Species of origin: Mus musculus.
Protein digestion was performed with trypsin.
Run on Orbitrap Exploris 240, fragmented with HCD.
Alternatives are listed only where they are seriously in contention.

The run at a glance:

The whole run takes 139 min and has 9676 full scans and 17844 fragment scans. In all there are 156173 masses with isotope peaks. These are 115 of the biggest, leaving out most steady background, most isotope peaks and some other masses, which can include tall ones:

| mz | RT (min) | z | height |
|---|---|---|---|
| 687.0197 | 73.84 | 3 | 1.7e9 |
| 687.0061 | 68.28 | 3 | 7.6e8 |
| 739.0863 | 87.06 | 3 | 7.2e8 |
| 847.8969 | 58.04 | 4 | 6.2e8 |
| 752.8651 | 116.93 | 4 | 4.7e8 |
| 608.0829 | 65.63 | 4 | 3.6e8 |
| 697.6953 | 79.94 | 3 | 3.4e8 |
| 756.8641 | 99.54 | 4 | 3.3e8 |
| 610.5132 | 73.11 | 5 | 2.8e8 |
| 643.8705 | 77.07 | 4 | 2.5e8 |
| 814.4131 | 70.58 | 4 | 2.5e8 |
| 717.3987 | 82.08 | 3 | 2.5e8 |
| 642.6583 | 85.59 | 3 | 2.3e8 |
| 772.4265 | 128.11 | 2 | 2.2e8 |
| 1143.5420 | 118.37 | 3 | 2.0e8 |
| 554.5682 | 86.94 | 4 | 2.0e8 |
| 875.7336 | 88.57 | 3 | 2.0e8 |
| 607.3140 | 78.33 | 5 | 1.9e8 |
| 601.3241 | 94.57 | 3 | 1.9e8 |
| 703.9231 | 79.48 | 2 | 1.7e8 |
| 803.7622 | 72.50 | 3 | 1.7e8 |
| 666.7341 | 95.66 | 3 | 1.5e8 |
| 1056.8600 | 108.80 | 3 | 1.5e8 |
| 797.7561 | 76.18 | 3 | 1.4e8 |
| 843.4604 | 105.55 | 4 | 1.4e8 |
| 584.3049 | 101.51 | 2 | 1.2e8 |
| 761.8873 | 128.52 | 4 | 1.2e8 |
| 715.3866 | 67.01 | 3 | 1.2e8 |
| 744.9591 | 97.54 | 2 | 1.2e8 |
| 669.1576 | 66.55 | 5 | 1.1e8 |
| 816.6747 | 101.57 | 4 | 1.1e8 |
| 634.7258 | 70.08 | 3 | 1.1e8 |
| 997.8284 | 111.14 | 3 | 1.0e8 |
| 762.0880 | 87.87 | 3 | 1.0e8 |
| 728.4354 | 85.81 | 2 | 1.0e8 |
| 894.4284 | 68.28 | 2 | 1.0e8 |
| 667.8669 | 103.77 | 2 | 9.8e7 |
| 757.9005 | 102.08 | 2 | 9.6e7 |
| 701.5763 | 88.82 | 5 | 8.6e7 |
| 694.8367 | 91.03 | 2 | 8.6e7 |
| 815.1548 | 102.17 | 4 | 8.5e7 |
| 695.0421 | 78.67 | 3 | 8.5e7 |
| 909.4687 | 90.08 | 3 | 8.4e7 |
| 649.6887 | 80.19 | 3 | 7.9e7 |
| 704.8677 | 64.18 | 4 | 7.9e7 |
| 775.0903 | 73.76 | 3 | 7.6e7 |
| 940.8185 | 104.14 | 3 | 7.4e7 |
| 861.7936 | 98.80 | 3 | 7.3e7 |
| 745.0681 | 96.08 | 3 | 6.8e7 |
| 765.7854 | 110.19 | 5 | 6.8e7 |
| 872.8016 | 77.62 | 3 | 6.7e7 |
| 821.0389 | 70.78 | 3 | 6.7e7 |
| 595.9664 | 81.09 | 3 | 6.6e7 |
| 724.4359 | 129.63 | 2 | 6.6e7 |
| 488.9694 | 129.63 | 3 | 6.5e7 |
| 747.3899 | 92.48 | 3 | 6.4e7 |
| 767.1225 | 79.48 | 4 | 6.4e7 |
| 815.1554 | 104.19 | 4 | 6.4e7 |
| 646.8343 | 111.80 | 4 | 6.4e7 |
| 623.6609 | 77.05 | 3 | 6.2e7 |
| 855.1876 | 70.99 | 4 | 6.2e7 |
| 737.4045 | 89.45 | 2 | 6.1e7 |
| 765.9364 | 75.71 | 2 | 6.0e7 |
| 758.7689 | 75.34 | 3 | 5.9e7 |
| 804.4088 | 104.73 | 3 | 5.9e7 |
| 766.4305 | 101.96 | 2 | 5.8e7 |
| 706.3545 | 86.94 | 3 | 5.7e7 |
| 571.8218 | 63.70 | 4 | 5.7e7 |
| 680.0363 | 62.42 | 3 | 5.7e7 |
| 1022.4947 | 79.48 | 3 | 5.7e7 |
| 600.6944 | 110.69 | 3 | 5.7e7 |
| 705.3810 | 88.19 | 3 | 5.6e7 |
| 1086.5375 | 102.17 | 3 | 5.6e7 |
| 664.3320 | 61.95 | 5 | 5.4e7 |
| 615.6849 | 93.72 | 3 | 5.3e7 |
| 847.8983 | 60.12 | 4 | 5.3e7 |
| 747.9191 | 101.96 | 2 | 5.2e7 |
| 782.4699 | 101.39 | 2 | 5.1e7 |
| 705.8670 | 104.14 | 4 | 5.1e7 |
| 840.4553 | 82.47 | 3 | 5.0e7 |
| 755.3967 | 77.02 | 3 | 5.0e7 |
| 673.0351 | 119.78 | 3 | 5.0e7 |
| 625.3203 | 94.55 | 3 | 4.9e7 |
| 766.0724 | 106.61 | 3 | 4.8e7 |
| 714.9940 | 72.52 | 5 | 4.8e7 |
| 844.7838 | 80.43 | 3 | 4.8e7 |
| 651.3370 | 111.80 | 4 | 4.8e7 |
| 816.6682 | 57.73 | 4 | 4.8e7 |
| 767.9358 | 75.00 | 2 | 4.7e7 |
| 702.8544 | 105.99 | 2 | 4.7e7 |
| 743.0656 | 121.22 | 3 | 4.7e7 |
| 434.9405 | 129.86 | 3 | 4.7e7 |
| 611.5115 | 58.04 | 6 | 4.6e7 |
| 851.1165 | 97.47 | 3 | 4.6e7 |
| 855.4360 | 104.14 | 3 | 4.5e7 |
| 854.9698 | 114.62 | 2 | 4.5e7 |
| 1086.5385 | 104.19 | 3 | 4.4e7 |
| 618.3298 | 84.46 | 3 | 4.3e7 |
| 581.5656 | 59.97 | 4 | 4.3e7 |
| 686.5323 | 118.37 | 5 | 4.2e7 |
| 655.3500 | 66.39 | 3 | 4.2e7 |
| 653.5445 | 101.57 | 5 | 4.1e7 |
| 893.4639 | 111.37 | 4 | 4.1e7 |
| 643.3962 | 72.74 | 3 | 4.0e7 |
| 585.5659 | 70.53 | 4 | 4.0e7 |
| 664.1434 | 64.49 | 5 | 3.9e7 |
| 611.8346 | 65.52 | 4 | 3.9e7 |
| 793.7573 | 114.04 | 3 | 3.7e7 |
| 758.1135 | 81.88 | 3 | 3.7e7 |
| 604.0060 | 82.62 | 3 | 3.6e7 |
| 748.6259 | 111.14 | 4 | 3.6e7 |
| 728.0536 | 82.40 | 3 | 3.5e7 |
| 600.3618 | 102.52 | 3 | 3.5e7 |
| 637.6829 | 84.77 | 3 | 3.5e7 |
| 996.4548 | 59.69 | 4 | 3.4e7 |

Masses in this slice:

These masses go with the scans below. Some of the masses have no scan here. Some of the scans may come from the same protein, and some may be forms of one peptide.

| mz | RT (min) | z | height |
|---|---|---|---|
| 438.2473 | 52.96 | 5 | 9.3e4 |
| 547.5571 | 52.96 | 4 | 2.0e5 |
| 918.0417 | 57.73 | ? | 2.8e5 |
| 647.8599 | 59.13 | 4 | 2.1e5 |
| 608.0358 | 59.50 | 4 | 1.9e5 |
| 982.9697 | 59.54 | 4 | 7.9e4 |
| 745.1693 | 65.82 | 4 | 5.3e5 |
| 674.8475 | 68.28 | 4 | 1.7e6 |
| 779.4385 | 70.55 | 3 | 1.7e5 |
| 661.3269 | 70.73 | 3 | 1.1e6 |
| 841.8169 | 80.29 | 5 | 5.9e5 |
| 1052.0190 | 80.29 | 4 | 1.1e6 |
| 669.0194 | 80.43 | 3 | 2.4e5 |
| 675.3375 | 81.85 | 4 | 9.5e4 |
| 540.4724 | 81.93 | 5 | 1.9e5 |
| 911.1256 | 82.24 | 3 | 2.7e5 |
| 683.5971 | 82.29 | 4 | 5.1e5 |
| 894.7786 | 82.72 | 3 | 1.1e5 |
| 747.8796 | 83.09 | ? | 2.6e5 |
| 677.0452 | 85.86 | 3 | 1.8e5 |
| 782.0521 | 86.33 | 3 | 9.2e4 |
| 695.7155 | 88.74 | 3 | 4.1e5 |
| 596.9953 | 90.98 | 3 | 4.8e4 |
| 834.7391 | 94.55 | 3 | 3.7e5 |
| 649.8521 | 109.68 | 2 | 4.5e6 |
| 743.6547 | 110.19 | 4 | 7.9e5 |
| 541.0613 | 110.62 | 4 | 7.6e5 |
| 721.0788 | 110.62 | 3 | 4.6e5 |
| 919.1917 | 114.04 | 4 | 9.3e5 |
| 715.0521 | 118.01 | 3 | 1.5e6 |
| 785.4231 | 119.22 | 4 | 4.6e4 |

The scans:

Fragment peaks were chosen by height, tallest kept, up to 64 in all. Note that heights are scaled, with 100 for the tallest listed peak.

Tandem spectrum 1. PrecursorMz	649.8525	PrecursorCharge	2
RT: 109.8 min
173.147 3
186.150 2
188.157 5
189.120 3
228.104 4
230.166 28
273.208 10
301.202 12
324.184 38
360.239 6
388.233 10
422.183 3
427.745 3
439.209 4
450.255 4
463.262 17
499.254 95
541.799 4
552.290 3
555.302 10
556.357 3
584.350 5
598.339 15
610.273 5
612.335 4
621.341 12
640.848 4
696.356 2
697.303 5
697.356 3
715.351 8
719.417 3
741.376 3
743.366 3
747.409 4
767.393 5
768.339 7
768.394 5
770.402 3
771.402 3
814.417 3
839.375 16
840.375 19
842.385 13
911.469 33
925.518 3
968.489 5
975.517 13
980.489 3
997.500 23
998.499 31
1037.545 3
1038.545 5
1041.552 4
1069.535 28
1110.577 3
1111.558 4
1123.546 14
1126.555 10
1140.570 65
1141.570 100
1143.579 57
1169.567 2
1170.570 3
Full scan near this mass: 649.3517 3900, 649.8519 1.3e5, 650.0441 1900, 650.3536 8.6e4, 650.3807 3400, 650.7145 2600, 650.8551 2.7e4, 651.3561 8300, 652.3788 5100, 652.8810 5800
Ion assignments: [(189.120, "y2+"), (230.166, "tag ion"), (273.208, "a1+"), (301.202, "b1+"), (360.239, "a2+"), (388.233, "b2+"), (439.209, "y4+"), (552.290, "y5+"), (556.357, "a4+"), (584.350, "b4+"), (610.273, "int. PVYLD[Cation:Na]"), (640.848, "prec-H2O++"), (715.351, "y6+"), (719.417, "a5+"), (747.409, "b5+"), (814.417, "y7+"), (911.469, "y8+"), (980.489, "y9-H2O+"), (997.500, "b7+"), (998.499, "y9+"), (1110.577, "b8+")]
Peptide: [TMT6plex]-ASPVYLDILG with a sodium ion in place of a proton (+21.982 Da); the site is not settled [90%]
Source protein: BDNF/NT-3 growth factors receptor (Ntrk2, P15209)

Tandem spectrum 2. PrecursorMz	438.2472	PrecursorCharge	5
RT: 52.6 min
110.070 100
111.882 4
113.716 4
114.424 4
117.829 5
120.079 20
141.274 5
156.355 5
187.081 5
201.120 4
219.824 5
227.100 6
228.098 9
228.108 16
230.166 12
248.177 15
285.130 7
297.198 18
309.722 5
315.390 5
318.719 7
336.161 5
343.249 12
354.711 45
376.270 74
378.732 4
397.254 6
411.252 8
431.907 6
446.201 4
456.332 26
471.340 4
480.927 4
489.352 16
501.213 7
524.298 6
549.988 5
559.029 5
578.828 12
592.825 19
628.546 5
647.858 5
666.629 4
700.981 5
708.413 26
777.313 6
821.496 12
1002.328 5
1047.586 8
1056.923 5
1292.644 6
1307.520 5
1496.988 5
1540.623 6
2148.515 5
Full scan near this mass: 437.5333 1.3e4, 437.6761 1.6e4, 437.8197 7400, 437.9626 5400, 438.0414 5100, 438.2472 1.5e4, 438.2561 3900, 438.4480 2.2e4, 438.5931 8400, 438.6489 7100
Ion assignments: [(110.070, "imm H"), (120.079, "imm F"), (227.100, "int. PE"), (230.166, "tag ion"), (285.130, "int. HF"), (297.198, "b3++"), (343.249, "b1+"), (354.711, "b4++"), (376.270, "y1+"), (411.252, "b5++"), (456.332, "b2+"), (471.340, "y2-H2O+"), (489.352, "y2+"), (501.213, "int. PEHH"), (524.298, "b7++"), (592.825, "b8++"), (708.413, "b4+"), (821.496, "b5+"), (1047.586, "b7+")]
Peptide: [TMT6plex]-LIHDLPEHHFETLK[TMT6plex] [99%]
Source protein: Rho GTPase-activating protein 21 (Arhgap21, Q6DFV3)

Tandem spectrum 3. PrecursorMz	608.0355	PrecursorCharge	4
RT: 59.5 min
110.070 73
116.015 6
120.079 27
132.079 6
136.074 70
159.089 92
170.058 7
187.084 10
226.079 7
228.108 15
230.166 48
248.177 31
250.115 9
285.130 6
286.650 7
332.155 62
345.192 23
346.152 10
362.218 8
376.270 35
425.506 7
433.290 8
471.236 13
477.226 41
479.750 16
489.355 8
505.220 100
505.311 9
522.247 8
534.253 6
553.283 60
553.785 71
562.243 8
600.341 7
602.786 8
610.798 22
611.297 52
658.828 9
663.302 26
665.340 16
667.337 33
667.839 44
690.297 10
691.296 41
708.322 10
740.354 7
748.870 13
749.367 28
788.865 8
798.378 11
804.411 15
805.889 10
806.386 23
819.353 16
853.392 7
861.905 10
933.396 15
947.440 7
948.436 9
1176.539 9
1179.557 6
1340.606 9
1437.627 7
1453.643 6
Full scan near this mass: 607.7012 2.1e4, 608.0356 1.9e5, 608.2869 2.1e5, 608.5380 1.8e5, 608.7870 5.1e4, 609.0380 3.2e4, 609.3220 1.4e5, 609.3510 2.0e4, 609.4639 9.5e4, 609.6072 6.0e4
Ion assignments: [(110.070, "imm H"), (120.079, "imm F"), (136.074, "imm Y"), (159.089, "imm W"), (230.166, "tag ion"), (285.130, "int. FH"), (345.192, "b1+"), (376.270, "y1+"), (471.236, "y5-NH3++"), (477.226, "a2+"), (479.750, "y5++"), (505.220, "b2+"), (505.311, "y2+"), (553.283, "y6++"), (553.785, "y6++ isotope"), (610.798, "y7++"), (658.828, "y8-NH3++"), (663.302, "a3+"), (665.340, "y3+"), (667.337, "y8++"), (667.839, "y8++ isotope"), (691.296, "b3+"), (740.354, "y9-NH3++"), (748.870, "y9++"), (804.411, "y4-NH3+"), (805.889, "y10++"), (819.353, "b4+"), (933.396, "b5+")]
Peptide: [TMT6plex]-N[Deamidated]C[Carbamidomethyl]WQNYLDFHRC[Carbamidomethyl]EK[TMT6plex] [99%]
Source protein: Cytochrome c oxidase subunit 6B1 (Cox6b1, P56391)

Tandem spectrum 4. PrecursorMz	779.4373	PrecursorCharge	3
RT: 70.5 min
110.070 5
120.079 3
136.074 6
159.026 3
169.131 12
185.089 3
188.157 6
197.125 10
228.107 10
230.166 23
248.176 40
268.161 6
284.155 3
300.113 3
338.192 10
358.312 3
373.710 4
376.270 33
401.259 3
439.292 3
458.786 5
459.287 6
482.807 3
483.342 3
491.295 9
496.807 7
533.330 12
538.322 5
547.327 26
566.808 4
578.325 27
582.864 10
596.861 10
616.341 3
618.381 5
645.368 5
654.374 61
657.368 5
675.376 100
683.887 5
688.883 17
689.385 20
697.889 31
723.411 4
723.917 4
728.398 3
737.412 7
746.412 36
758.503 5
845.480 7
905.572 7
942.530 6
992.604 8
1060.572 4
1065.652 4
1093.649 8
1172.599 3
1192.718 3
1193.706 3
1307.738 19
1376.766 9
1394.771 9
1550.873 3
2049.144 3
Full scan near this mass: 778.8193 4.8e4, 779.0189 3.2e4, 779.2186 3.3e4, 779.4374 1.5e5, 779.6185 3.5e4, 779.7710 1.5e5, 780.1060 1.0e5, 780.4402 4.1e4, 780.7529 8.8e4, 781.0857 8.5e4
Ion assignments: no assignments
Peptide: none found

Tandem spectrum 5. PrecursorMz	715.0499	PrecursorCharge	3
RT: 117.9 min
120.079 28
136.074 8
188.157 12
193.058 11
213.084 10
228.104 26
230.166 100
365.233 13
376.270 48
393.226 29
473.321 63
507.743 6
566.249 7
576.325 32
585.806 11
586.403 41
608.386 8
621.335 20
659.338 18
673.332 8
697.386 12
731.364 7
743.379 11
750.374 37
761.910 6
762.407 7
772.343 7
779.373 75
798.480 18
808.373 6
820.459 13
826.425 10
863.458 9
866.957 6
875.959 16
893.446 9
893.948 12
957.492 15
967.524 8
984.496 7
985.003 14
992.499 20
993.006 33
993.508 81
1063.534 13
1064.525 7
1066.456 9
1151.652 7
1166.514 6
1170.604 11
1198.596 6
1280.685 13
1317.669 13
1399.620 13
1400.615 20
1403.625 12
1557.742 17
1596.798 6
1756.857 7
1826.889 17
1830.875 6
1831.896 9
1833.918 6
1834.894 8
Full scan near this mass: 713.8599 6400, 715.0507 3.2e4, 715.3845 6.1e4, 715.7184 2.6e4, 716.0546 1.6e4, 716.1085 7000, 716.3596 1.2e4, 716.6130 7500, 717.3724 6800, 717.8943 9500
Ion assignments: no assignments
Peptide: no reliable match

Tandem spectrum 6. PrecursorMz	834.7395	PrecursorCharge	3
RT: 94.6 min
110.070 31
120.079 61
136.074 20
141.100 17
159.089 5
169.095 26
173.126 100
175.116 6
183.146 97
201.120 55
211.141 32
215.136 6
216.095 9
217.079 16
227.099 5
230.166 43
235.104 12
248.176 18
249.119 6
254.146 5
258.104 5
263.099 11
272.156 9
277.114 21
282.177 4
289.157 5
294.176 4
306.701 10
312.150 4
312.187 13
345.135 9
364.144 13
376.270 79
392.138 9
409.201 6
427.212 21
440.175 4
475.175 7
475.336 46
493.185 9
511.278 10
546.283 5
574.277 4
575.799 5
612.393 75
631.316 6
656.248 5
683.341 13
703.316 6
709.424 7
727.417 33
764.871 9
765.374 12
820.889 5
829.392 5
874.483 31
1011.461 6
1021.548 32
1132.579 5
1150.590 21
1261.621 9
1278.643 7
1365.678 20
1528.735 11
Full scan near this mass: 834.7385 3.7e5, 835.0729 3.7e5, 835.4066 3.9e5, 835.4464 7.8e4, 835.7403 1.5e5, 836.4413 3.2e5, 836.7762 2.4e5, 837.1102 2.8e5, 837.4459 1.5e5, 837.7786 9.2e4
Ion assignments: [(110.070, "imm H"), (120.079, "imm F"), (136.074, "imm Y"), (141.100, "int. AP-CO"), (169.095, "int. AP"), (173.126, "a2+"), (183.146, "int. PI-CO"), (201.120, "b2+"), (211.141, "int. PI"), (215.136, "int. IT"), (216.095, "int. SQ"), (217.079, "int. TD"), (230.166, "tag ion"), (235.104, "int. DF-CO"), (249.119, "int. FE-CO"), (254.146, "b3-H2O+"), (258.104, "int. QE"), (263.099, "int. DF"), (272.156, "b3+"), (277.114, "int. FE"), (282.177, "int. IAP"), (294.176, "int. PIT-H2O"), (306.701, "y3++"), (312.187, "int. PIT"), (345.135, "int. SQE"), (364.144, "int. TDF"), (376.270, "y1+"), (392.138, "int. DFE"), (427.212, "int. PITD"), (440.175, "int. FEY"), (475.336, "y2+"), (493.185, "int. TDFE"), (511.278, "y6++"), (574.277, "int. PITDF"), (575.799, "y7++"), (612.393, "y3+"), (631.316, "y8-NH3++"), (683.341, "y9++"), (703.316, "int. PITDFE"), (727.417, "y4+"), (764.871, "y10++"), (765.374, "y10++ isotope"), (829.392, "y11++"), (874.483, "y5+"), (1021.548, "y6+"), (1132.579, "y7-H2O+"), (1150.590, "y7+"), (1261.621, "y8-NH3+"), (1278.643, "y8+"), (1365.678, "y9+"), (1528.735, "y10+")]
Peptide: SIAPITDFEYSQEFFDHVK[TMT6plex] [99%]
Source protein: Guanine nucleotide-binding protein G(olf) subunit alpha (Gnal, Q8CGK7)

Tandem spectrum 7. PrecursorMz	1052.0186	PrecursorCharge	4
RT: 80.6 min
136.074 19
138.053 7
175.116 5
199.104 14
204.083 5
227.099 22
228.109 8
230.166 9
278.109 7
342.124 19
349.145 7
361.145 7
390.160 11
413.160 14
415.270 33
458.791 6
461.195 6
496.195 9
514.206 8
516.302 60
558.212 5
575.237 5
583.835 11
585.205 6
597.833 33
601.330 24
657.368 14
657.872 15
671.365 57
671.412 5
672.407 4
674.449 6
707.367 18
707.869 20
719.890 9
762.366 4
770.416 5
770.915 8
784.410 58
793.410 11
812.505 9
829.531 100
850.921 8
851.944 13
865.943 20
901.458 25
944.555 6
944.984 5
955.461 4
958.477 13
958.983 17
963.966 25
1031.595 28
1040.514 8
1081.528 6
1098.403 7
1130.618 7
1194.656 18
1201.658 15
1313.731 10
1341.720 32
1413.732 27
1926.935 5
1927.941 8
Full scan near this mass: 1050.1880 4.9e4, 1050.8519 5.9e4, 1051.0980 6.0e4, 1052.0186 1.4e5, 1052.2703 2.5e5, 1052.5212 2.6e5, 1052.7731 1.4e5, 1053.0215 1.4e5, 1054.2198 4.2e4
Ion assignments: [(136.074, "imm Y"), (175.116, "y1+"), (199.104, "int. TP"), (227.099, "int. PE"), (230.166, "tag ion"), (278.109, "int. NY"), (342.124, "int. PED"), (349.145, "int. YAN"), (390.160, "int. PEY"), (413.160, "int. PEDA"), (415.270, "y5++"), (458.791, "b4++"), (461.195, "int. PEYA"), (514.206, "int. PEDAT"), (516.302, "b5++"), (575.237, "int. PEYAN"), (585.205, "int. PDAGED"), (597.833, "b6++"), (601.330, "y9++"), (671.365, "b7++"), (674.449, "b2+"), (707.367, "y11++"), (707.869, "y11++ isotope"), (719.890, "b8++"), (784.410, "b9++"), (793.410, "y13++"), (812.505, "y5-NH3+"), (829.531, "y5+"), (850.921, "y14++"), (865.943, "b10++"), (901.458, "b11++"), (944.555, "y6+"), (958.477, "b12++"), (958.983, "b12++ isotope"), (963.966, "y16++"), (1031.595, "b5+"), (1081.528, "b14-H2O++"), (1130.618, "y8+"), (1194.656, "b6+"), (1201.658, "y9+"), (1313.731, "a7+"), (1341.720, "b7+"), (1413.732, "y11+"), (1926.935, "y16+"), (1927.941, "y16+ isotope")]
Peptide: [TMT6plex]-SK[TMT6plex]IEDYFPEYANYTVPEDATPDAGEDPK[TMT6plex]VTR [99%]
Source protein: Guanine nucleotide-binding protein G(olf) subunit alpha (Gnal, Q8CGK7)

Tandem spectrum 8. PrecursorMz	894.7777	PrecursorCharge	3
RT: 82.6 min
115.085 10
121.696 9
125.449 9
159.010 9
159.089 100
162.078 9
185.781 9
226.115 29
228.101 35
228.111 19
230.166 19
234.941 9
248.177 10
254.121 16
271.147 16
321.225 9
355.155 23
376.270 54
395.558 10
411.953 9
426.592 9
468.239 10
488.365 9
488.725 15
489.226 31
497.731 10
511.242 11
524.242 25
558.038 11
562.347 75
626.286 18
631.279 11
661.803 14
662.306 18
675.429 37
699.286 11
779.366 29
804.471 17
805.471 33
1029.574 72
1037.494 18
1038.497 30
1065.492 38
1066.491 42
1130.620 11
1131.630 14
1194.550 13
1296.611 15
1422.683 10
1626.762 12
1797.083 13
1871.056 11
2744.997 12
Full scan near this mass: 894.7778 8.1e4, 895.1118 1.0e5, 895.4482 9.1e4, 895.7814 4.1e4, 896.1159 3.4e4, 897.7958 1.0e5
Ion assignments: [(159.089, "imm W"), (226.115, "int. PQ"), (230.166, "tag ion"), (254.121, "b2-NH3+"), (271.147, "b2+"), (355.155, "int. PQE"), (376.270, "y1+"), (468.239, "int. PQEL"), (488.725, "b10-H2O++"), (497.731, "b10++"), (524.242, "b11-H2O++"), (562.347, "y2+"), (626.286, "b12++"), (661.803, "b13++"), (662.306, "b13++ isotope"), (675.429, "y3+"), (779.366, "b8+"), (804.471, "y4+"), (1029.574, "y6+"), (1037.494, "a11+"), (1065.492, "b11+"), (1066.491, "b11+ isotope"), (1130.620, "y7+"), (1131.630, "y7+ isotope")]
Peptide: NRPPGAADNTAWAVMTPQELWK[TMT6plex] [99%]
Source protein: Clustered mitochondria protein homolog (Cluh, Q5SW19)

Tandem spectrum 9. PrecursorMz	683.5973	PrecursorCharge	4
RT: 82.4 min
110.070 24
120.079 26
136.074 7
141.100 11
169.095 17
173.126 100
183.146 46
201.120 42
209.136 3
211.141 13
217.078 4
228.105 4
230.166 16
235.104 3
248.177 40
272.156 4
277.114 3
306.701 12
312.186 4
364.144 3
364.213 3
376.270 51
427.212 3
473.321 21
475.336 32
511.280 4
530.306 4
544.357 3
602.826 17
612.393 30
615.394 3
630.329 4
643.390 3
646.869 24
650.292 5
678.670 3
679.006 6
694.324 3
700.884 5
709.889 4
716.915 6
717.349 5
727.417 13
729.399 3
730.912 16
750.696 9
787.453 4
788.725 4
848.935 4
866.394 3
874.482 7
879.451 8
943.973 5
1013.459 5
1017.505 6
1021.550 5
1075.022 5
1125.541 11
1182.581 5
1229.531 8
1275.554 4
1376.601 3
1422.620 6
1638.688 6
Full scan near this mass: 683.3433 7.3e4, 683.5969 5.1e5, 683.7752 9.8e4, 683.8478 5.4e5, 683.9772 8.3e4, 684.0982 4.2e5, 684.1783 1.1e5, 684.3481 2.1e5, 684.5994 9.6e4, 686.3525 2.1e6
Against scan 6, the neutral mass is about 229.16 Da heavier. Shared peaks include scan 6's y1+, y2+, y3+, y3++, y4+, y5+, y6+ and y6++.
Ion assignments: [(110.070, "imm H"), (120.079, "imm F"), (136.074, "imm Y"), (230.166, "tag ion"), (306.701, "y3++"), (312.186, "int. PIT"), (364.144, "int. TDF"), (364.213, "y4++"), (376.270, "y1+"), (427.212, "int. PITD"), (473.321, "a3+"), (475.336, "y2+"), (511.280, "y6++"), (612.393, "y3+"), (727.417, "y4+"), (874.482, "y5+"), (1021.550, "y6+")]
Peptide: [TMT6plex]-SIAPITDFEYSQEFFDHVK[TMT6plex] [90%]
Source protein: Guanine nucleotide-binding protein G(olf) subunit alpha (Gnal, Q8CGK7)

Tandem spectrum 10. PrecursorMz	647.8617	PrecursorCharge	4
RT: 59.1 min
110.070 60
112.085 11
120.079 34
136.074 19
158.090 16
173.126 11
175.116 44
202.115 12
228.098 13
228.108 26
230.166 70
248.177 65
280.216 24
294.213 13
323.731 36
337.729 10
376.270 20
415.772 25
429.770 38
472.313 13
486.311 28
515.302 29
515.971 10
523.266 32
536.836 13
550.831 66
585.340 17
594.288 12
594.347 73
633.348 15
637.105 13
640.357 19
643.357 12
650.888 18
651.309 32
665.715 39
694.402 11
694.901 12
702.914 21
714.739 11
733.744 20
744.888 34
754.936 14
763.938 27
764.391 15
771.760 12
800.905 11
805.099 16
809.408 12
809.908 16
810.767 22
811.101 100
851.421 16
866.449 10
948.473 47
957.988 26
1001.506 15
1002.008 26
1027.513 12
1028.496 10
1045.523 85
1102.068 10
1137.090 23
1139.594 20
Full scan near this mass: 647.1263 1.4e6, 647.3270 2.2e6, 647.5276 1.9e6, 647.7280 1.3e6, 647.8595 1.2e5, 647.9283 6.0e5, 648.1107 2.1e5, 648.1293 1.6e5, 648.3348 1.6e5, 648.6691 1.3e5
Ion assignments: [(112.085, "imm R-NH3"), (120.079, "imm F"), (158.090, "y1-NH3+"), (175.116, "y1+"), (230.166, "tag ion"), (294.213, "b1++"), (337.729, "b2++"), (429.770, "b4++"), (486.311, "b5++"), (515.302, "b10+++"), (523.266, "y10++"), (550.831, "b6++"), (585.340, "b7-H2O++"), (594.288, "y5+"), (594.347, "b7++"), (643.357, "prec-H2O++++"), (650.888, "b8++"), (651.309, "y6+"), (665.715, "b15+++"), (694.402, "b9++"), (694.901, "b9++ isotope"), (714.739, "b16+++"), (733.744, "b17+++"), (744.888, "y14++"), (763.938, "b10-NH3++"), (764.391, "y7+"), (771.760, "b18+++"), (809.408, "y15++"), (809.908, "y15++ isotope"), (851.421, "y8+"), (948.473, "y9+"), (957.988, "y18++"), (1001.506, "y19++"), (1002.008, "y19++ isotope"), (1027.513, "y10-H2O+"), (1028.496, "y10-NH3+"), (1045.523, "y10+")]
Peptide: [TMT6plex]-K[TMT6plex]SPSLESLSRPPSLGFGNTR [99%]
Source protein: Cytospin-B (Specc1, Q5SXY1)

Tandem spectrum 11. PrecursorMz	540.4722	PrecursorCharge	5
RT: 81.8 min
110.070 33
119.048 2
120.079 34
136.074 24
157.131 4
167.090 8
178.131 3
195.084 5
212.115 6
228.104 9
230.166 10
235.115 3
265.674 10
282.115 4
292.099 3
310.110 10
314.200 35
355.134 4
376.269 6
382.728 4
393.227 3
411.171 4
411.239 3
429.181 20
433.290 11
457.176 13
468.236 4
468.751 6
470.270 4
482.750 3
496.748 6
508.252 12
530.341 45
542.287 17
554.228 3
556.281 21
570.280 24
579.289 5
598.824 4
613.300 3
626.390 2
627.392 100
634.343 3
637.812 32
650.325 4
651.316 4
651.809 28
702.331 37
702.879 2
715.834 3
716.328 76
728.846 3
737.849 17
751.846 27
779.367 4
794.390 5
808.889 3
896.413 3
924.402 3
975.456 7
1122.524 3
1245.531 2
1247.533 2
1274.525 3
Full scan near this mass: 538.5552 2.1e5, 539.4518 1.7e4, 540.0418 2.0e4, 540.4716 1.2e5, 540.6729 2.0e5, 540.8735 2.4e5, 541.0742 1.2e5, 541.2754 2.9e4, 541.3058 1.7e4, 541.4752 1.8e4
Ion assignments: [(110.070, "imm H"), (120.079, "imm F"), (136.074, "imm Y"), (167.090, "int. GH-CO"), (195.084, "int. GH"), (230.166, "tag ion"), (235.115, "int. HP"), (265.674, "y3++"), (310.110, "int. DGH"), (314.200, "y4++"), (376.269, "y1+"), (382.728, "y5++"), (393.227, "b1+"), (411.239, "y6++"), (433.290, "y2+"), (457.176, "int. FDGH"), (468.236, "b6++"), (468.751, "y7++"), (496.748, "b7++"), (508.252, "b2+"), (530.341, "y3+"), (542.287, "y8++"), (570.280, "b8++"), (579.289, "b3+"), (598.824, "y9++"), (627.392, "y4+"), (634.343, "y10++"), (650.325, "b4+"), (651.809, "b9++"), (716.328, "b10++"), (751.846, "b11++"), (779.367, "b5+"), (975.456, "b7-NH3+"), (1122.524, "b8-NH3+")]
Peptide: [TMT6plex]-YDAAERGFYEALFDGHPPGK[TMT6plex] [99%]
Source protein: Isoform 3 of Elongation factor 1-delta (Eef1d, P57776-3) (or a close relative)

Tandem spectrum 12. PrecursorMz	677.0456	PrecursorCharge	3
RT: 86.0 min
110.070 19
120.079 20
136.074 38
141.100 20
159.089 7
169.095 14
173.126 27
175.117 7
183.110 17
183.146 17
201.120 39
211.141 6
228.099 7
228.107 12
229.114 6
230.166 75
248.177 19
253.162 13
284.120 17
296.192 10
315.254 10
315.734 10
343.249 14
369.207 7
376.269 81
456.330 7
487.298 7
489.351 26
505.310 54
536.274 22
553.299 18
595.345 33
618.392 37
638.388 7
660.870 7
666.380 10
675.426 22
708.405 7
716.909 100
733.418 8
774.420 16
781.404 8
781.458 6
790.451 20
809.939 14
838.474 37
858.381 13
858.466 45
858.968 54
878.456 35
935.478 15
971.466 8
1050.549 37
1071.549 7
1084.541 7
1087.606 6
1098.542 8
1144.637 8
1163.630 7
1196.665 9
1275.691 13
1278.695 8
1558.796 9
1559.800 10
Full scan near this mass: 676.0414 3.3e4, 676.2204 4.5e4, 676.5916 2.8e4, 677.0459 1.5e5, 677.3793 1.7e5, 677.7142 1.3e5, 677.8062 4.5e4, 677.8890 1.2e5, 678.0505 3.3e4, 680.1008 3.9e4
Ion assignments: no assignments
Peptide: no peptide assigned

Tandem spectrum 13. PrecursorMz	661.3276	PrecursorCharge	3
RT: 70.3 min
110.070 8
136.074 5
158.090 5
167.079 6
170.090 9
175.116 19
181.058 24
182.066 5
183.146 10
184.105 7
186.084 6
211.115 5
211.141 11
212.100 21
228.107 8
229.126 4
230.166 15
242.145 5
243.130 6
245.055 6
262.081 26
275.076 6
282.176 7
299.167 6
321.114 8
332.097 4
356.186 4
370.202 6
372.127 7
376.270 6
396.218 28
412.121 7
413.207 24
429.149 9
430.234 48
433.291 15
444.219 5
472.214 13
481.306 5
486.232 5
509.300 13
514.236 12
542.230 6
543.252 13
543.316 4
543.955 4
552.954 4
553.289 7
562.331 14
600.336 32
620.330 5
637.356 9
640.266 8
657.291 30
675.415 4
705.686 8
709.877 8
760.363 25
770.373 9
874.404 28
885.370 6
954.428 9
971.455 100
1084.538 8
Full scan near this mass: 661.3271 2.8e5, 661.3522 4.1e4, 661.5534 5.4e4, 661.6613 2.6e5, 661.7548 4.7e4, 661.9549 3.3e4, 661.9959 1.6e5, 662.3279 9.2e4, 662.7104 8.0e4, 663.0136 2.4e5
Ion assignments: [(158.090, "y1-NH3+"), (175.116, "y1+"), (183.146, "int. PL-CO"), (184.105, "int. PN-CO"), (186.084, "int. AN"), (211.141, "int. PL"), (212.100, "int. PN"), (229.126, "y2-NH3+"), (242.145, "int. LQ"), (245.055, "b2-NH3+"), (262.081, "b2+"), (275.076, "int. NC[Carbamidomethyl]"), (282.176, "int. PLA"), (299.167, "int. LAN"), (332.097, "int. NC[Carbamidomethyl]G"), (356.186, "int. NLQ"), (372.127, "int. PNC[Carbamidomethyl]"), (396.218, "int. PLAN"), (413.207, "y4-NH3+"), (429.149, "int. PNC[Carbamidomethyl]G"), (430.234, "y4+"), (444.219, "a4+"), (472.214, "b4+"), (486.232, "y9++"), (509.300, "int. PLANL"), (542.230, "int. PNC[Carbamidomethyl]GL"), (543.252, "b5+"), (543.316, "y5+"), (600.336, "y6+"), (637.356, "int. PLANLQ"), (640.266, "b6-NH3+"), (657.291, "b6+"), (760.363, "y7+"), (770.373, "b7+"), (874.404, "y8+"), (954.428, "y9-NH3+"), (971.455, "y9+"), (1084.538, "y10+")]
Peptide: NM[Oxidation]PLANLQIPNC[Carbamidomethyl]GLPSAR [99%]
Source protein: BDNF/NT-3 growth factors receptor (Ntrk2, P15209)

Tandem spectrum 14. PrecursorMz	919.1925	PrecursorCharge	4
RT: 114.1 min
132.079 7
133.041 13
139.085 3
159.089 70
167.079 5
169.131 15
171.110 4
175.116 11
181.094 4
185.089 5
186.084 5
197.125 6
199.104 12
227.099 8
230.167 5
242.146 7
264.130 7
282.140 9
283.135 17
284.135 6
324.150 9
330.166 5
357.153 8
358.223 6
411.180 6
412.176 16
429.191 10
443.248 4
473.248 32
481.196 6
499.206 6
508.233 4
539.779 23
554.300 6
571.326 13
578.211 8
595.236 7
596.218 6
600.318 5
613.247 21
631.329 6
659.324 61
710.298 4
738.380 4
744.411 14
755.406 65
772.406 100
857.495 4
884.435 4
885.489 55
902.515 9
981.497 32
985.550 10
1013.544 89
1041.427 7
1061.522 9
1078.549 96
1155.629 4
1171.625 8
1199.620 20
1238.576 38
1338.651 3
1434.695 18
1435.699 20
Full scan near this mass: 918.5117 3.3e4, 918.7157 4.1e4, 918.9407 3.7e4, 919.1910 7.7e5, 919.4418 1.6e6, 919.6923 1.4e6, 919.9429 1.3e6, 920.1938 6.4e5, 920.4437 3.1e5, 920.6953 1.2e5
Ion assignments: [(133.041, "imm C(cam)"), (159.089, "imm W"), (167.079, "int. PS-H2O"), (169.131, "int. PV-CO"), (171.110, "int. PT-CO"), (175.116, "y1+"), (181.094, "int. PT-H2O"), (185.089, "int. PS"), (186.084, "int. GQ"), (197.125, "int. PV"), (199.104, "int. PT"), (227.099, "int. EP"), (230.167, "tag ion"), (242.146, "int. IQ"), (264.130, "int. PSP-H2O"), (282.140, "int. PSP"), (283.135, "int. PGQ"), (284.135, "int. WP"), (324.150, "int. PPE"), (357.153, "int. PVC[Carbamidomethyl]"), (358.223, "b1+"), (411.180, "int. PEPS"), (412.176, "int. EPGQ"), (429.191, "int. PTTE"), (473.248, "b2+"), (499.206, "int. PGQES"), (508.233, "int. PPEPS"), (539.779, "y9++"), (554.300, "y4-NH3+"), (571.326, "y4+"), (613.247, "int. PGQESN"), (631.329, "a3+"), (659.324, "b3+"), (738.380, "y6-NH3+"), (744.411, "a4+"), (755.406, "y6+"), (772.406, "b4+"), (857.495, "a5+"), (885.489, "b5+"), (981.497, "y8+"), (985.550, "a6+"), (1013.544, "b6+"), (1061.522, "y9-NH3+"), (1078.549, "y9+"), (1171.625, "a7+"), (1199.620, "b7+"), (1238.576, "y10+"), (1434.695, "y12+"), (1435.699, "y12+ isotope")]
Peptide: [TMT6plex]-QDWIIQWPTTEPGQESNPVC[Carbamidomethyl]PPEPSPWIR [99%]
Source protein: Kinase suppressor of Ras 2 (Ksr2, Q3UVC0)

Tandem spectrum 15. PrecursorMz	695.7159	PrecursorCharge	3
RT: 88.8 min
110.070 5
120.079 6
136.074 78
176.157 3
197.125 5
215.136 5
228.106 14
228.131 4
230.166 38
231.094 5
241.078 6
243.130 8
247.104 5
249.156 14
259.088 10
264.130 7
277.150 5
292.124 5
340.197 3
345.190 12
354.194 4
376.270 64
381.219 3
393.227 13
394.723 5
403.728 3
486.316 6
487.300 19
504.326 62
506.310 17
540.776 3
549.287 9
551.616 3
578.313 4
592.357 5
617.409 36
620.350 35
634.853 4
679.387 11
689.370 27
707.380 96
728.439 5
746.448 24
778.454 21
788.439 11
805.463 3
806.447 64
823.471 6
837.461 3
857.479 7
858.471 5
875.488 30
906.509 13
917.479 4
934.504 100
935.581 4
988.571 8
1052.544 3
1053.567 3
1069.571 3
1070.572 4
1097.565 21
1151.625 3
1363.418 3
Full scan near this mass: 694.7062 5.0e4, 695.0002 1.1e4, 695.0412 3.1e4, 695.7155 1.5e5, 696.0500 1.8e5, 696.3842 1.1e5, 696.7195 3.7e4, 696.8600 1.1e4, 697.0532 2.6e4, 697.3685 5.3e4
Ion assignments: [(136.074, "imm Y"), (215.136, "int. IE-CO"), (228.131, "int. LN"), (230.166, "tag ion"), (231.094, "int. EE-CO"), (241.078, "int. EE-H2O"), (243.130, "int. IE"), (249.156, "int. YI-CO"), (259.088, "int. EE"), (264.130, "int. QY-CO"), (277.150, "int. YI"), (292.124, "int. QY"), (376.270, "y1+"), (393.227, "b1+"), (486.316, "y2-H2O+"), (487.300, "y2-NH3+"), (504.326, "y2+"), (506.310, "b2+"), (592.357, "a3+"), (617.409, "y3+"), (620.350, "b3+"), (679.387, "a4+"), (689.370, "b4-H2O+"), (707.380, "b4+"), (728.439, "y4-H2O+"), (746.448, "y4+"), (778.454, "a5+"), (788.439, "b5-H2O+"), (806.447, "b5+"), (857.479, "y5-H2O+"), (858.471, "y5-NH3+"), (875.488, "y5+"), (906.509, "a6+"), (917.479, "b6-NH3+"), (934.504, "b6+"), (988.571, "y6+"), (1069.571, "a7+"), (1070.572, "a7+ isotope"), (1097.565, "b7+"), (1151.625, "y7+")]
Peptide: [TMT6plex]-YLNSVQYIEELQK[TMT6plex] [99%]
Source protein: Ras-specific guanine nucleotide-releasing factor RalGPS2 (Ralgps2, Q9ERD6)

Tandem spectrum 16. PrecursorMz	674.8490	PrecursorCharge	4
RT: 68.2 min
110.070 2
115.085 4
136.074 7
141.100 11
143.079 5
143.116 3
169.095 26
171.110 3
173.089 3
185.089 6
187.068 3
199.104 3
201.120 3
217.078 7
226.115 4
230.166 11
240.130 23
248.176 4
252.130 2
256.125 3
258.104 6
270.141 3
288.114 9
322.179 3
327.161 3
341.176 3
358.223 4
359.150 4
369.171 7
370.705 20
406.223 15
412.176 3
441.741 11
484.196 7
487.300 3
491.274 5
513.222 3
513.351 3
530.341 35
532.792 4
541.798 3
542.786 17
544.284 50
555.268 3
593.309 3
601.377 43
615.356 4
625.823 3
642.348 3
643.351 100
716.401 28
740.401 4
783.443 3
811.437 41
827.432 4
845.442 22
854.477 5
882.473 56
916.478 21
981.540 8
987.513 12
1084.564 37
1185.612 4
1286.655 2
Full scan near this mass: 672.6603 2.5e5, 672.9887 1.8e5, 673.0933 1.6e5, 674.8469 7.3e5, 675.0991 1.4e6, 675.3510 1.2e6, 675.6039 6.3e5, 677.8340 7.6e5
Ion assignments: no assignments
Peptide: not identified

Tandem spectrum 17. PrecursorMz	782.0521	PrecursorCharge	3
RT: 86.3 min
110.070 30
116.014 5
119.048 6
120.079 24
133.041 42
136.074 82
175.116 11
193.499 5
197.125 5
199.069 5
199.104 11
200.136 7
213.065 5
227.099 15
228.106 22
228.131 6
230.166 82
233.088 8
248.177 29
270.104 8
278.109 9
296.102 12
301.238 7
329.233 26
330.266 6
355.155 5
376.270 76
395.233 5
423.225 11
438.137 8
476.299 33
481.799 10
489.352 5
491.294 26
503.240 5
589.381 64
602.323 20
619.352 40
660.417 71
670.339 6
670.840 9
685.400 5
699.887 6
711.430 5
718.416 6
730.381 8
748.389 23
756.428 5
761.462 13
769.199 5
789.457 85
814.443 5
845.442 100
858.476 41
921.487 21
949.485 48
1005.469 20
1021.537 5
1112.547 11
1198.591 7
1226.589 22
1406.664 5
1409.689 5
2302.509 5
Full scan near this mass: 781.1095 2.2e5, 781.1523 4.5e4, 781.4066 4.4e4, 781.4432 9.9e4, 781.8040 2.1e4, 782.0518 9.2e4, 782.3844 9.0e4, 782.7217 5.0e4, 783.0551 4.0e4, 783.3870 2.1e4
Ion assignments: [(120.079, "imm F"), (133.041, "imm C(cam)"), (136.074, "imm Y"), (199.104, "int. PE-CO"), (200.136, "int. NL-CO"), (227.099, "int. PE"), (228.131, "int. NL"), (230.166, "tag ion"), (278.109, "int. YN"), (301.238, "a1+"), (329.233, "b1+"), (355.155, "int. PEQ"), (376.270, "y1+"), (423.225, "y5++"), (438.137, "int. C[Carbamidomethyl]YN"), (476.299, "b2+"), (491.294, "y2+"), (503.240, "y6++"), (589.381, "b3+"), (602.323, "y3-NH3+"), (619.352, "y3+"), (660.417, "b4+"), (730.381, "y4-H2O+"), (748.389, "y4+"), (761.462, "a5+"), (789.457, "b5+"), (845.442, "y5+"), (921.487, "a6+"), (949.485, "b6+"), (1005.469, "y6+"), (1112.547, "b7+"), (1198.591, "a8+"), (1226.589, "b8+")]
Peptide: [TMT6plex]-VFLAEC[Carbamidomethyl]YNLC[Carbamidomethyl]PEQDK[TMT6plex] [99%]
Source protein: BDNF/NT-3 growth factors receptor (Ntrk2, P15209)

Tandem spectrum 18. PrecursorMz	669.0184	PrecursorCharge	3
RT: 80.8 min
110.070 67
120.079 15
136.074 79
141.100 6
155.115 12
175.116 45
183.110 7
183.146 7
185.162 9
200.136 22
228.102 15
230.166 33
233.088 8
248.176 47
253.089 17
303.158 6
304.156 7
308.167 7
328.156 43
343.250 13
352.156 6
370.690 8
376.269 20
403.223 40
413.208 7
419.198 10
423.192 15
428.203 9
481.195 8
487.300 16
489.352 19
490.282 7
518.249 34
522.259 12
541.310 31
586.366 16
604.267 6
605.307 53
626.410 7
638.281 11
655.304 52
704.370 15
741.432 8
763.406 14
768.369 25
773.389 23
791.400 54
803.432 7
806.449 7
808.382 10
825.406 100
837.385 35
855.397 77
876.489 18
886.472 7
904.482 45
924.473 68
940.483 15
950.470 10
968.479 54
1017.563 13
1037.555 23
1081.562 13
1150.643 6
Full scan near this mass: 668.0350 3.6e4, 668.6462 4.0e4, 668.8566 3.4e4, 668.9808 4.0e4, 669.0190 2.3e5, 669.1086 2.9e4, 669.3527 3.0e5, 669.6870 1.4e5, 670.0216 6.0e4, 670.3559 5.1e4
Ion assignments: [(110.070, "imm H"), (136.074, "imm Y"), (175.116, "y1+"), (230.166, "tag ion"), (253.089, "int. HD"), (304.156, "y2+"), (308.167, "int. GIH"), (328.156, "y5++"), (343.250, "b1+"), (352.156, "int. HDV"), (403.223, "y3+"), (413.208, "y7++"), (423.192, "int. GIHD"), (481.195, "int. HDVE"), (490.282, "b2+"), (518.249, "y4+"), (541.310, "b3-CH4SO+"), (605.307, "b3+"), (638.281, "y5-NH3+"), (655.304, "y5+"), (704.370, "b4-CH4SO+"), (768.369, "b4+"), (791.400, "b5-CH4SO+"), (808.382, "y7-NH3+"), (825.406, "y7+"), (837.385, "b5-H2O+"), (855.397, "b5+"), (904.482, "b6-CH4SO+"), (924.473, "y8+"), (940.483, "a6+"), (950.470, "b6-H2O+"), (968.479, "b6+"), (1017.563, "b7-CH4SO+"), (1037.555, "y9+"), (1081.562, "b7+"), (1150.643, "y10+")]
Peptide: [TMT6plex]-LM[Oxidation]DYSLLVGIHDVER [99%]
Source protein: Phosphatidylinositol 5-phosphate 4-kinase type-2 alpha (Pip4k2a, O70172)

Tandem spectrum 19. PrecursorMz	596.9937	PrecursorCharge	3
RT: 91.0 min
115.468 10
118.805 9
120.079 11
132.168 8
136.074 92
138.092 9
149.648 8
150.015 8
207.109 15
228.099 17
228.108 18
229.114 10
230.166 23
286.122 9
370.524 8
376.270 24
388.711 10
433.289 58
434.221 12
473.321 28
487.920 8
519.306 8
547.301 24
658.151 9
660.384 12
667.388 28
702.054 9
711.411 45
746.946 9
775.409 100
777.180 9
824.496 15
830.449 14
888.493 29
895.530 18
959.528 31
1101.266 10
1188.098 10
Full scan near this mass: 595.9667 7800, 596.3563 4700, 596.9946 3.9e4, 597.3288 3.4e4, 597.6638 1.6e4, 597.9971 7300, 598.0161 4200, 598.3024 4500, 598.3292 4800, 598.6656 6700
Ion assignments: [(136.074, "imm Y"), (229.114, "int. LD"), (230.166, "tag ion"), (376.270, "y1+"), (433.289, "y2+"), (434.221, "b2+"), (519.306, "a3+"), (547.301, "b3+"), (660.384, "b4+"), (667.388, "y4+"), (711.411, "b5-CH4SO+"), (775.409, "b5+"), (824.496, "b6-CH4SO+"), (830.449, "y5+"), (888.493, "b6+"), (895.530, "b7-CH4SO+"), (959.528, "b7+")]
Peptide: [TMT6plex]-GM[Oxidation]LLDLAYAYGK[TMT6plex] [99%]
Source protein: FAST kinase domain-containing protein 4 (Tbrg4, Q91YM4)

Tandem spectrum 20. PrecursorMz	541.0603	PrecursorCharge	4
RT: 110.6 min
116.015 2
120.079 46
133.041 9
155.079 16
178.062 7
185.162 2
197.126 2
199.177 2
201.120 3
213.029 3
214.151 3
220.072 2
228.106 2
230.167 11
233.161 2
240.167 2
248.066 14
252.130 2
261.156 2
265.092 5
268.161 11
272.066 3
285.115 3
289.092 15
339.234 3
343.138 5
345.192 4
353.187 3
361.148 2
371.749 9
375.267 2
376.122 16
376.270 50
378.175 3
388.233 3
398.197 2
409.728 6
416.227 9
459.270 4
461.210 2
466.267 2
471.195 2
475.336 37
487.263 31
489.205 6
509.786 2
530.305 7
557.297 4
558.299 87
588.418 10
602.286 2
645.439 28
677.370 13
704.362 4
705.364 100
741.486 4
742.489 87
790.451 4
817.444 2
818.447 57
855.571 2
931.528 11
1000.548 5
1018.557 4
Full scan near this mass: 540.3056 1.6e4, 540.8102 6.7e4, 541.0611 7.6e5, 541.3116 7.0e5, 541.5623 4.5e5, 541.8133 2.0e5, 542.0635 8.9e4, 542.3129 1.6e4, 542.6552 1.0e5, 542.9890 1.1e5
Ion assignments: [(120.079, "imm F"), (133.041, "imm C(cam)"), (155.079, "int. PG"), (201.120, "int. LS"), (220.072, "int. SC[Carbamidomethyl]-CO"), (230.167, "tag ion"), (233.161, "int. FL-CO"), (248.066, "int. SC[Carbamidomethyl]"), (261.156, "int. FL"), (268.161, "int. IPG"), (289.092, "int. C[Carbamidomethyl]Q"), (343.138, "int. LSC[Carbamidomethyl]-H2O"), (345.192, "b1+"), (361.148, "int. LSC[Carbamidomethyl]"), (371.749, "y5++"), (376.122, "int. SC[Carbamidomethyl]Q"), (376.270, "y1+"), (388.233, "a2+"), (416.227, "b2+"), (459.270, "a3+"), (475.336, "y2+"), (487.263, "b3+"), (489.205, "int. LSC[Carbamidomethyl]Q"), (530.305, "a4+"), (558.299, "b4+"), (588.418, "y3+"), (645.439, "y4+"), (677.370, "a5+"), (705.364, "b5+"), (742.489, "y5+"), (790.451, "a6+"), (818.447, "b6+"), (855.571, "y6+"), (931.528, "b7+"), (1000.548, "b8-H2O+"), (1018.557, "b8+")]
Peptide: [TMT6plex]-DAAAFLLSC[Carbamidomethyl]QIPGLVK[TMT6plex] [99%]
Source protein: Clustered mitochondria protein homolog (Cluh, Q5SW19)

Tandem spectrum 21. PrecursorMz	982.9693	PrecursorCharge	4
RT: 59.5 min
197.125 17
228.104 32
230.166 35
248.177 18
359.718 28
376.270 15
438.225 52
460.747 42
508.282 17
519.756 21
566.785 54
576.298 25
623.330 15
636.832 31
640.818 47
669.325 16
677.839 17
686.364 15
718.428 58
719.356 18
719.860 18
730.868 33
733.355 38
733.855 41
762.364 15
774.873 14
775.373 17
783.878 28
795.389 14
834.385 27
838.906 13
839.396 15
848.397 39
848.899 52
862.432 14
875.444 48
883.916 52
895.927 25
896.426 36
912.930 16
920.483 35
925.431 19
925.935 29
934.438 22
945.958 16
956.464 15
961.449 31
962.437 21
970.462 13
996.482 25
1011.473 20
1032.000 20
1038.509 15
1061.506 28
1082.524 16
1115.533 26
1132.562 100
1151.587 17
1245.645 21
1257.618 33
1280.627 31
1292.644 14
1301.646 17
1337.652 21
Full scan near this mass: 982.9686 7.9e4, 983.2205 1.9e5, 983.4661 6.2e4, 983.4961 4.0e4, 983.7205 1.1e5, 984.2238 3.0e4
Ion assignments: [(230.166, "tag ion"), (359.718, "y4++"), (376.270, "y1+"), (438.225, "b5++"), (460.747, "y6++"), (519.756, "b6++"), (566.785, "y8++"), (576.298, "b7++"), (623.330, "y9++"), (640.818, "b8++"), (669.325, "b9++"), (718.428, "y4+"), (730.868, "y11++"), (733.355, "b10++"), (733.855, "b10++ isotope"), (774.873, "b11-H2O++"), (775.373, "b11-NH3++"), (783.878, "b11++"), (795.389, "y12++"), (838.906, "y13++"), (839.396, "b12-H2O++"), (848.397, "b12++"), (848.899, "b12++ isotope"), (875.444, "b5+"), (883.916, "b13++"), (895.927, "y14++"), (896.426, "y14++ isotope"), (920.483, "y6+"), (925.431, "b14-H2O++"), (925.935, "b14-NH3++"), (934.438, "b14++"), (961.449, "b15-NH3++"), (1011.473, "b16-H2O++"), (1038.509, "b6+"), (1061.506, "b17-NH3++"), (1115.533, "y8-NH3+"), (1132.562, "y8+"), (1151.587, "b7+"), (1245.645, "y9+"), (1280.627, "b8+"), (1337.652, "b9+")]
Peptide: [TMT6plex]-TRSWDYIEGQTEATATVNSESQIPDSN[Deamidated]GERK[TMT6plex] [99%]
Source protein: Rho GTPase-activating protein 21 (Arhgap21, Q6DFV3)

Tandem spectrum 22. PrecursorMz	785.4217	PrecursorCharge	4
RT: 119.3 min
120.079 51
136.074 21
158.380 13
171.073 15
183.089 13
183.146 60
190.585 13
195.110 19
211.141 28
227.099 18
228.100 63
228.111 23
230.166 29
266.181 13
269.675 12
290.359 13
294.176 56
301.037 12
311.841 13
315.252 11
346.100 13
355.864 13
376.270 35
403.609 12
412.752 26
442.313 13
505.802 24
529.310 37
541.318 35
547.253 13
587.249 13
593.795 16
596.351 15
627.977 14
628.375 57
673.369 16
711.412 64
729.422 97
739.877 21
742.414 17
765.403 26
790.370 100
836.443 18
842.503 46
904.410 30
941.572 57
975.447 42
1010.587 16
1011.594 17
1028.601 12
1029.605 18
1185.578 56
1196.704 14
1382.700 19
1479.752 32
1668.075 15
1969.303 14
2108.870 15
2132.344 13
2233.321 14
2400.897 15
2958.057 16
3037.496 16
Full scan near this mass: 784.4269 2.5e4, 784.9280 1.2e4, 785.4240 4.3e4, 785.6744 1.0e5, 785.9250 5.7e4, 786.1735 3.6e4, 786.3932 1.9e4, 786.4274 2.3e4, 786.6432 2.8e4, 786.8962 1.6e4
Ion assignments: [(120.079, "imm F"), (183.146, "int. IP-CO"), (195.110, "int. PP"), (211.141, "int. IP"), (227.099, "int. PE"), (230.166, "tag ion"), (294.176, "int. PPV"), (529.310, "b3+"), (547.253, "y4-NH3+"), (628.375, "b4+"), (711.412, "b5-H2O+"), (729.422, "b5+"), (739.877, "y13++"), (790.370, "y6+"), (842.503, "b6+"), (904.410, "y7+"), (941.572, "b7+"), (975.447, "y8+"), (1010.587, "b8-H2O+"), (1011.594, "b8-H2O+ isotope"), (1028.601, "b8+"), (1185.578, "y10+")]
Peptide: [TMT6plex]-DAIVTIVSAM[Oxidation]STIIPPVPLANPENQFR [90%]
Source protein: Guanine nucleotide-binding protein G(olf) subunit alpha (Gnal, Q8CGK7)

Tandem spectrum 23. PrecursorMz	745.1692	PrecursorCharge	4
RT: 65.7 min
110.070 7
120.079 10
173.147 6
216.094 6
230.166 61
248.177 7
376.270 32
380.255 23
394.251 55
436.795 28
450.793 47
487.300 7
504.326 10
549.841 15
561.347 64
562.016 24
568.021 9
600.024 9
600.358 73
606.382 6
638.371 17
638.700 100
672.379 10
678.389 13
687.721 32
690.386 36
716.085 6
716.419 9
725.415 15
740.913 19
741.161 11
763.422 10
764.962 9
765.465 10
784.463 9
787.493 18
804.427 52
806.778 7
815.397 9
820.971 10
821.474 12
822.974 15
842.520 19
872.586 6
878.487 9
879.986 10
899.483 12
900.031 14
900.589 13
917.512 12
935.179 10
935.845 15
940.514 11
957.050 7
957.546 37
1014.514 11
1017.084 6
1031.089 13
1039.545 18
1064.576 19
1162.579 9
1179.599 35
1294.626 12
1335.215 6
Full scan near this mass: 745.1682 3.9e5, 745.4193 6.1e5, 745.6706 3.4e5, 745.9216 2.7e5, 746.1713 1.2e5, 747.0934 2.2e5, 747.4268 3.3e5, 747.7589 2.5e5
Ion assignments: [(120.079, "imm F"), (230.166, "tag ion"), (376.270, "y1+"), (394.251, "b3++"), (450.793, "b4++"), (487.300, "y2-NH3+"), (504.326, "y2+"), (549.841, "b6++"), (561.347, "y3+"), (562.016, "b9+++"), (600.358, "b10+++"), (606.382, "b7++"), (638.700, "b11+++"), (672.379, "y4-H2O+"), (687.721, "b12+++"), (690.386, "y4+"), (725.415, "b13+++"), (740.913, "prec-NH3++++"), (741.161, "prec-NH3++++ isotope"), (763.422, "b14+++"), (784.463, "int. PTLK[TMT6plex]D"), (787.493, "b3+"), (804.427, "y5+"), (842.520, "b9++"), (899.483, "int. PTLK[TMT6plex]DN[Deamidated]"), (900.031, "b10++"), (917.512, "y6+"), (957.546, "b11++"), (1039.545, "y14++"), (1064.576, "y7+"), (1162.579, "y8-NH3+"), (1179.599, "y8+"), (1294.626, "y9+")]
Peptide: [TMT6plex]-AK[TMT6plex]ELPTLK[TMT6plex]DN[Deamidated]DFINEGQK[TMT6plex] [98%]
Source protein: Phosphatidylinositol 5-phosphate 4-kinase type-2 alpha (Pip4k2a, O70172)

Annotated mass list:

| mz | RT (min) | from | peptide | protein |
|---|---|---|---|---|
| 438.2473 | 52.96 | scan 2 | [TMT6plex]-LIHDLPEHHFETLK[TMT6plex] | Arhgap21 |
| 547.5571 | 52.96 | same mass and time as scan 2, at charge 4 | [TMT6plex]-LIHDLPEHHFETLK[TMT6plex] | Arhgap21 |
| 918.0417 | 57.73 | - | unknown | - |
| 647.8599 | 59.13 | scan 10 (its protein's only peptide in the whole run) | [TMT6plex]-K[TMT6plex]SPSLESLSRPPSLGFGNTR | Specc1 (rests on one peptide) |
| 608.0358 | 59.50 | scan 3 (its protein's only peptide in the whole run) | [TMT6plex]-N[Deamidated]C[Carbamidomethyl]WQNYLDFHRC[Carbamidomethyl]EK[TMT6plex] | Cox6b1 (rests on one peptide) |
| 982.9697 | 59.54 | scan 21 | [TMT6plex]-TRSWDYIEGQTEATATVNSESQIPDSN[Deamidated]GERK[TMT6plex] | Arhgap21 |
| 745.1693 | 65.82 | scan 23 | [TMT6plex]-AK[TMT6plex]ELPTLK[TMT6plex]DN[Deamidated]DFINEGQK[TMT6plex] | Pip4k2a |
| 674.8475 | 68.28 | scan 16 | unknown | - |
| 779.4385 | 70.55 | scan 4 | unknown | - |
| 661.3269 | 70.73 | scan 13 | NM[Oxidation]PLANLQIPNC[Carbamidomethyl]GLPSAR | Ntrk2 |
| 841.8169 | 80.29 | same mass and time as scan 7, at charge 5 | [TMT6plex]-SK[TMT6plex]IEDYFPEYANYTVPEDATPDAGEDPK[TMT6plex]VTR | Gnal |
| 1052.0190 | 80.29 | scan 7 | [TMT6plex]-SK[TMT6plex]IEDYFPEYANYTVPEDATPDAGEDPK[TMT6plex]VTR | Gnal |
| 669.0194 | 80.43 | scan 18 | [TMT6plex]-LM[Oxidation]DYSLLVGIHDVER | Pip4k2a |
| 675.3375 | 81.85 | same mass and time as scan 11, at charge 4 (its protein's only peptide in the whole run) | [TMT6plex]-YDAAERGFYEALFDGHPPGK[TMT6plex] | Eef1d (or a close relative) (rests on one peptide) |
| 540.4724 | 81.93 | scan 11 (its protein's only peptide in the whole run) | [TMT6plex]-YDAAERGFYEALFDGHPPGK[TMT6plex] | Eef1d (or a close relative) (rests on one peptide) |
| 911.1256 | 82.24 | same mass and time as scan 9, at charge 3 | [TMT6plex]-SIAPITDFEYSQEFFDHVK[TMT6plex] | Gnal |
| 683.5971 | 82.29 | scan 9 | [TMT6plex]-SIAPITDFEYSQEFFDHVK[TMT6plex] | Gnal |
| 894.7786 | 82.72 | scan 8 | NRPPGAADNTAWAVMTPQELWK[TMT6plex] | Cluh |
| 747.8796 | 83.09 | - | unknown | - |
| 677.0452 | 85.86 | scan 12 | unknown | - |
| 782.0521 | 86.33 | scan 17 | [TMT6plex]-VFLAEC[Carbamidomethyl]YNLC[Carbamidomethyl]PEQDK[TMT6plex] | Ntrk2 |
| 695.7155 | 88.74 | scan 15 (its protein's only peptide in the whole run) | [TMT6plex]-YLNSVQYIEELQK[TMT6plex] | Ralgps2 (rests on one peptide) |
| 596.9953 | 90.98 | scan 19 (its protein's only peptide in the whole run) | [TMT6plex]-GM[Oxidation]LLDLAYAYGK[TMT6plex] | Tbrg4 (rests on one peptide) |
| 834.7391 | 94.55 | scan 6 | SIAPITDFEYSQEFFDHVK[TMT6plex] | Gnal |
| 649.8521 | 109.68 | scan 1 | [TMT6plex]-ASPVYLDILG, carrying a sodium ion in place of a proton (+21.982 Da) at an undetermined site | Ntrk2 |
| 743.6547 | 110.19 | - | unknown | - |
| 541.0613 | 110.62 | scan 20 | [TMT6plex]-DAAAFLLSC[Carbamidomethyl]QIPGLVK[TMT6plex] | Cluh |
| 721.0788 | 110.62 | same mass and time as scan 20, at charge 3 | [TMT6plex]-DAAAFLLSC[Carbamidomethyl]QIPGLVK[TMT6plex] | Cluh |
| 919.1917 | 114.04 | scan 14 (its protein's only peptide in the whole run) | [TMT6plex]-QDWIIQWPTTEPGQESNPVC[Carbamidomethyl]PPEPSPWIR | Ksr2 (rests on one peptide) |
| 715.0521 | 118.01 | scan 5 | unknown | - |
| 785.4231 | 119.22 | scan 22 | [TMT6plex]-DAIVTIVSAM[Oxidation]STIIPPVPLANPENQFR | Gnal |

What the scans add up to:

- Scans 1, 13 and 17: 3 peptides of BDNF/NT-3 growth factors receptor (Ntrk2, P15209). These scans cover residues 183-200, 551-565 and 812-821 of its 821 residues.
- Scans 2 and 21: 2 peptides of Rho GTPase-activating protein 21 (Arhgap21, Q6DFV3). These scans cover residues 488-518 and 1256-1269 of its 1945 residues.
- Scans 6, 7, 9 and 22: 3 peptides of Guanine nucleotide-binding protein G(olf) subunit alpha (Gnal, Q8CGK7). These scans cover residues 88-114, 120-138 and 293-323 of its 381 residues.
- Scans 8 and 20: 2 peptides of Clustered mitochondria protein homolog (Cluh, Q5SW19). These scans cover residues 747-762 and 877-898 of its 1315 residues.
- Scans 18 and 23: 2 peptides of Phosphatidylinositol 5-phosphate 4-kinase type-2 alpha (Pip4k2a, O70172). These scans cover residues 227-244 and 271-285 of its 405 residues.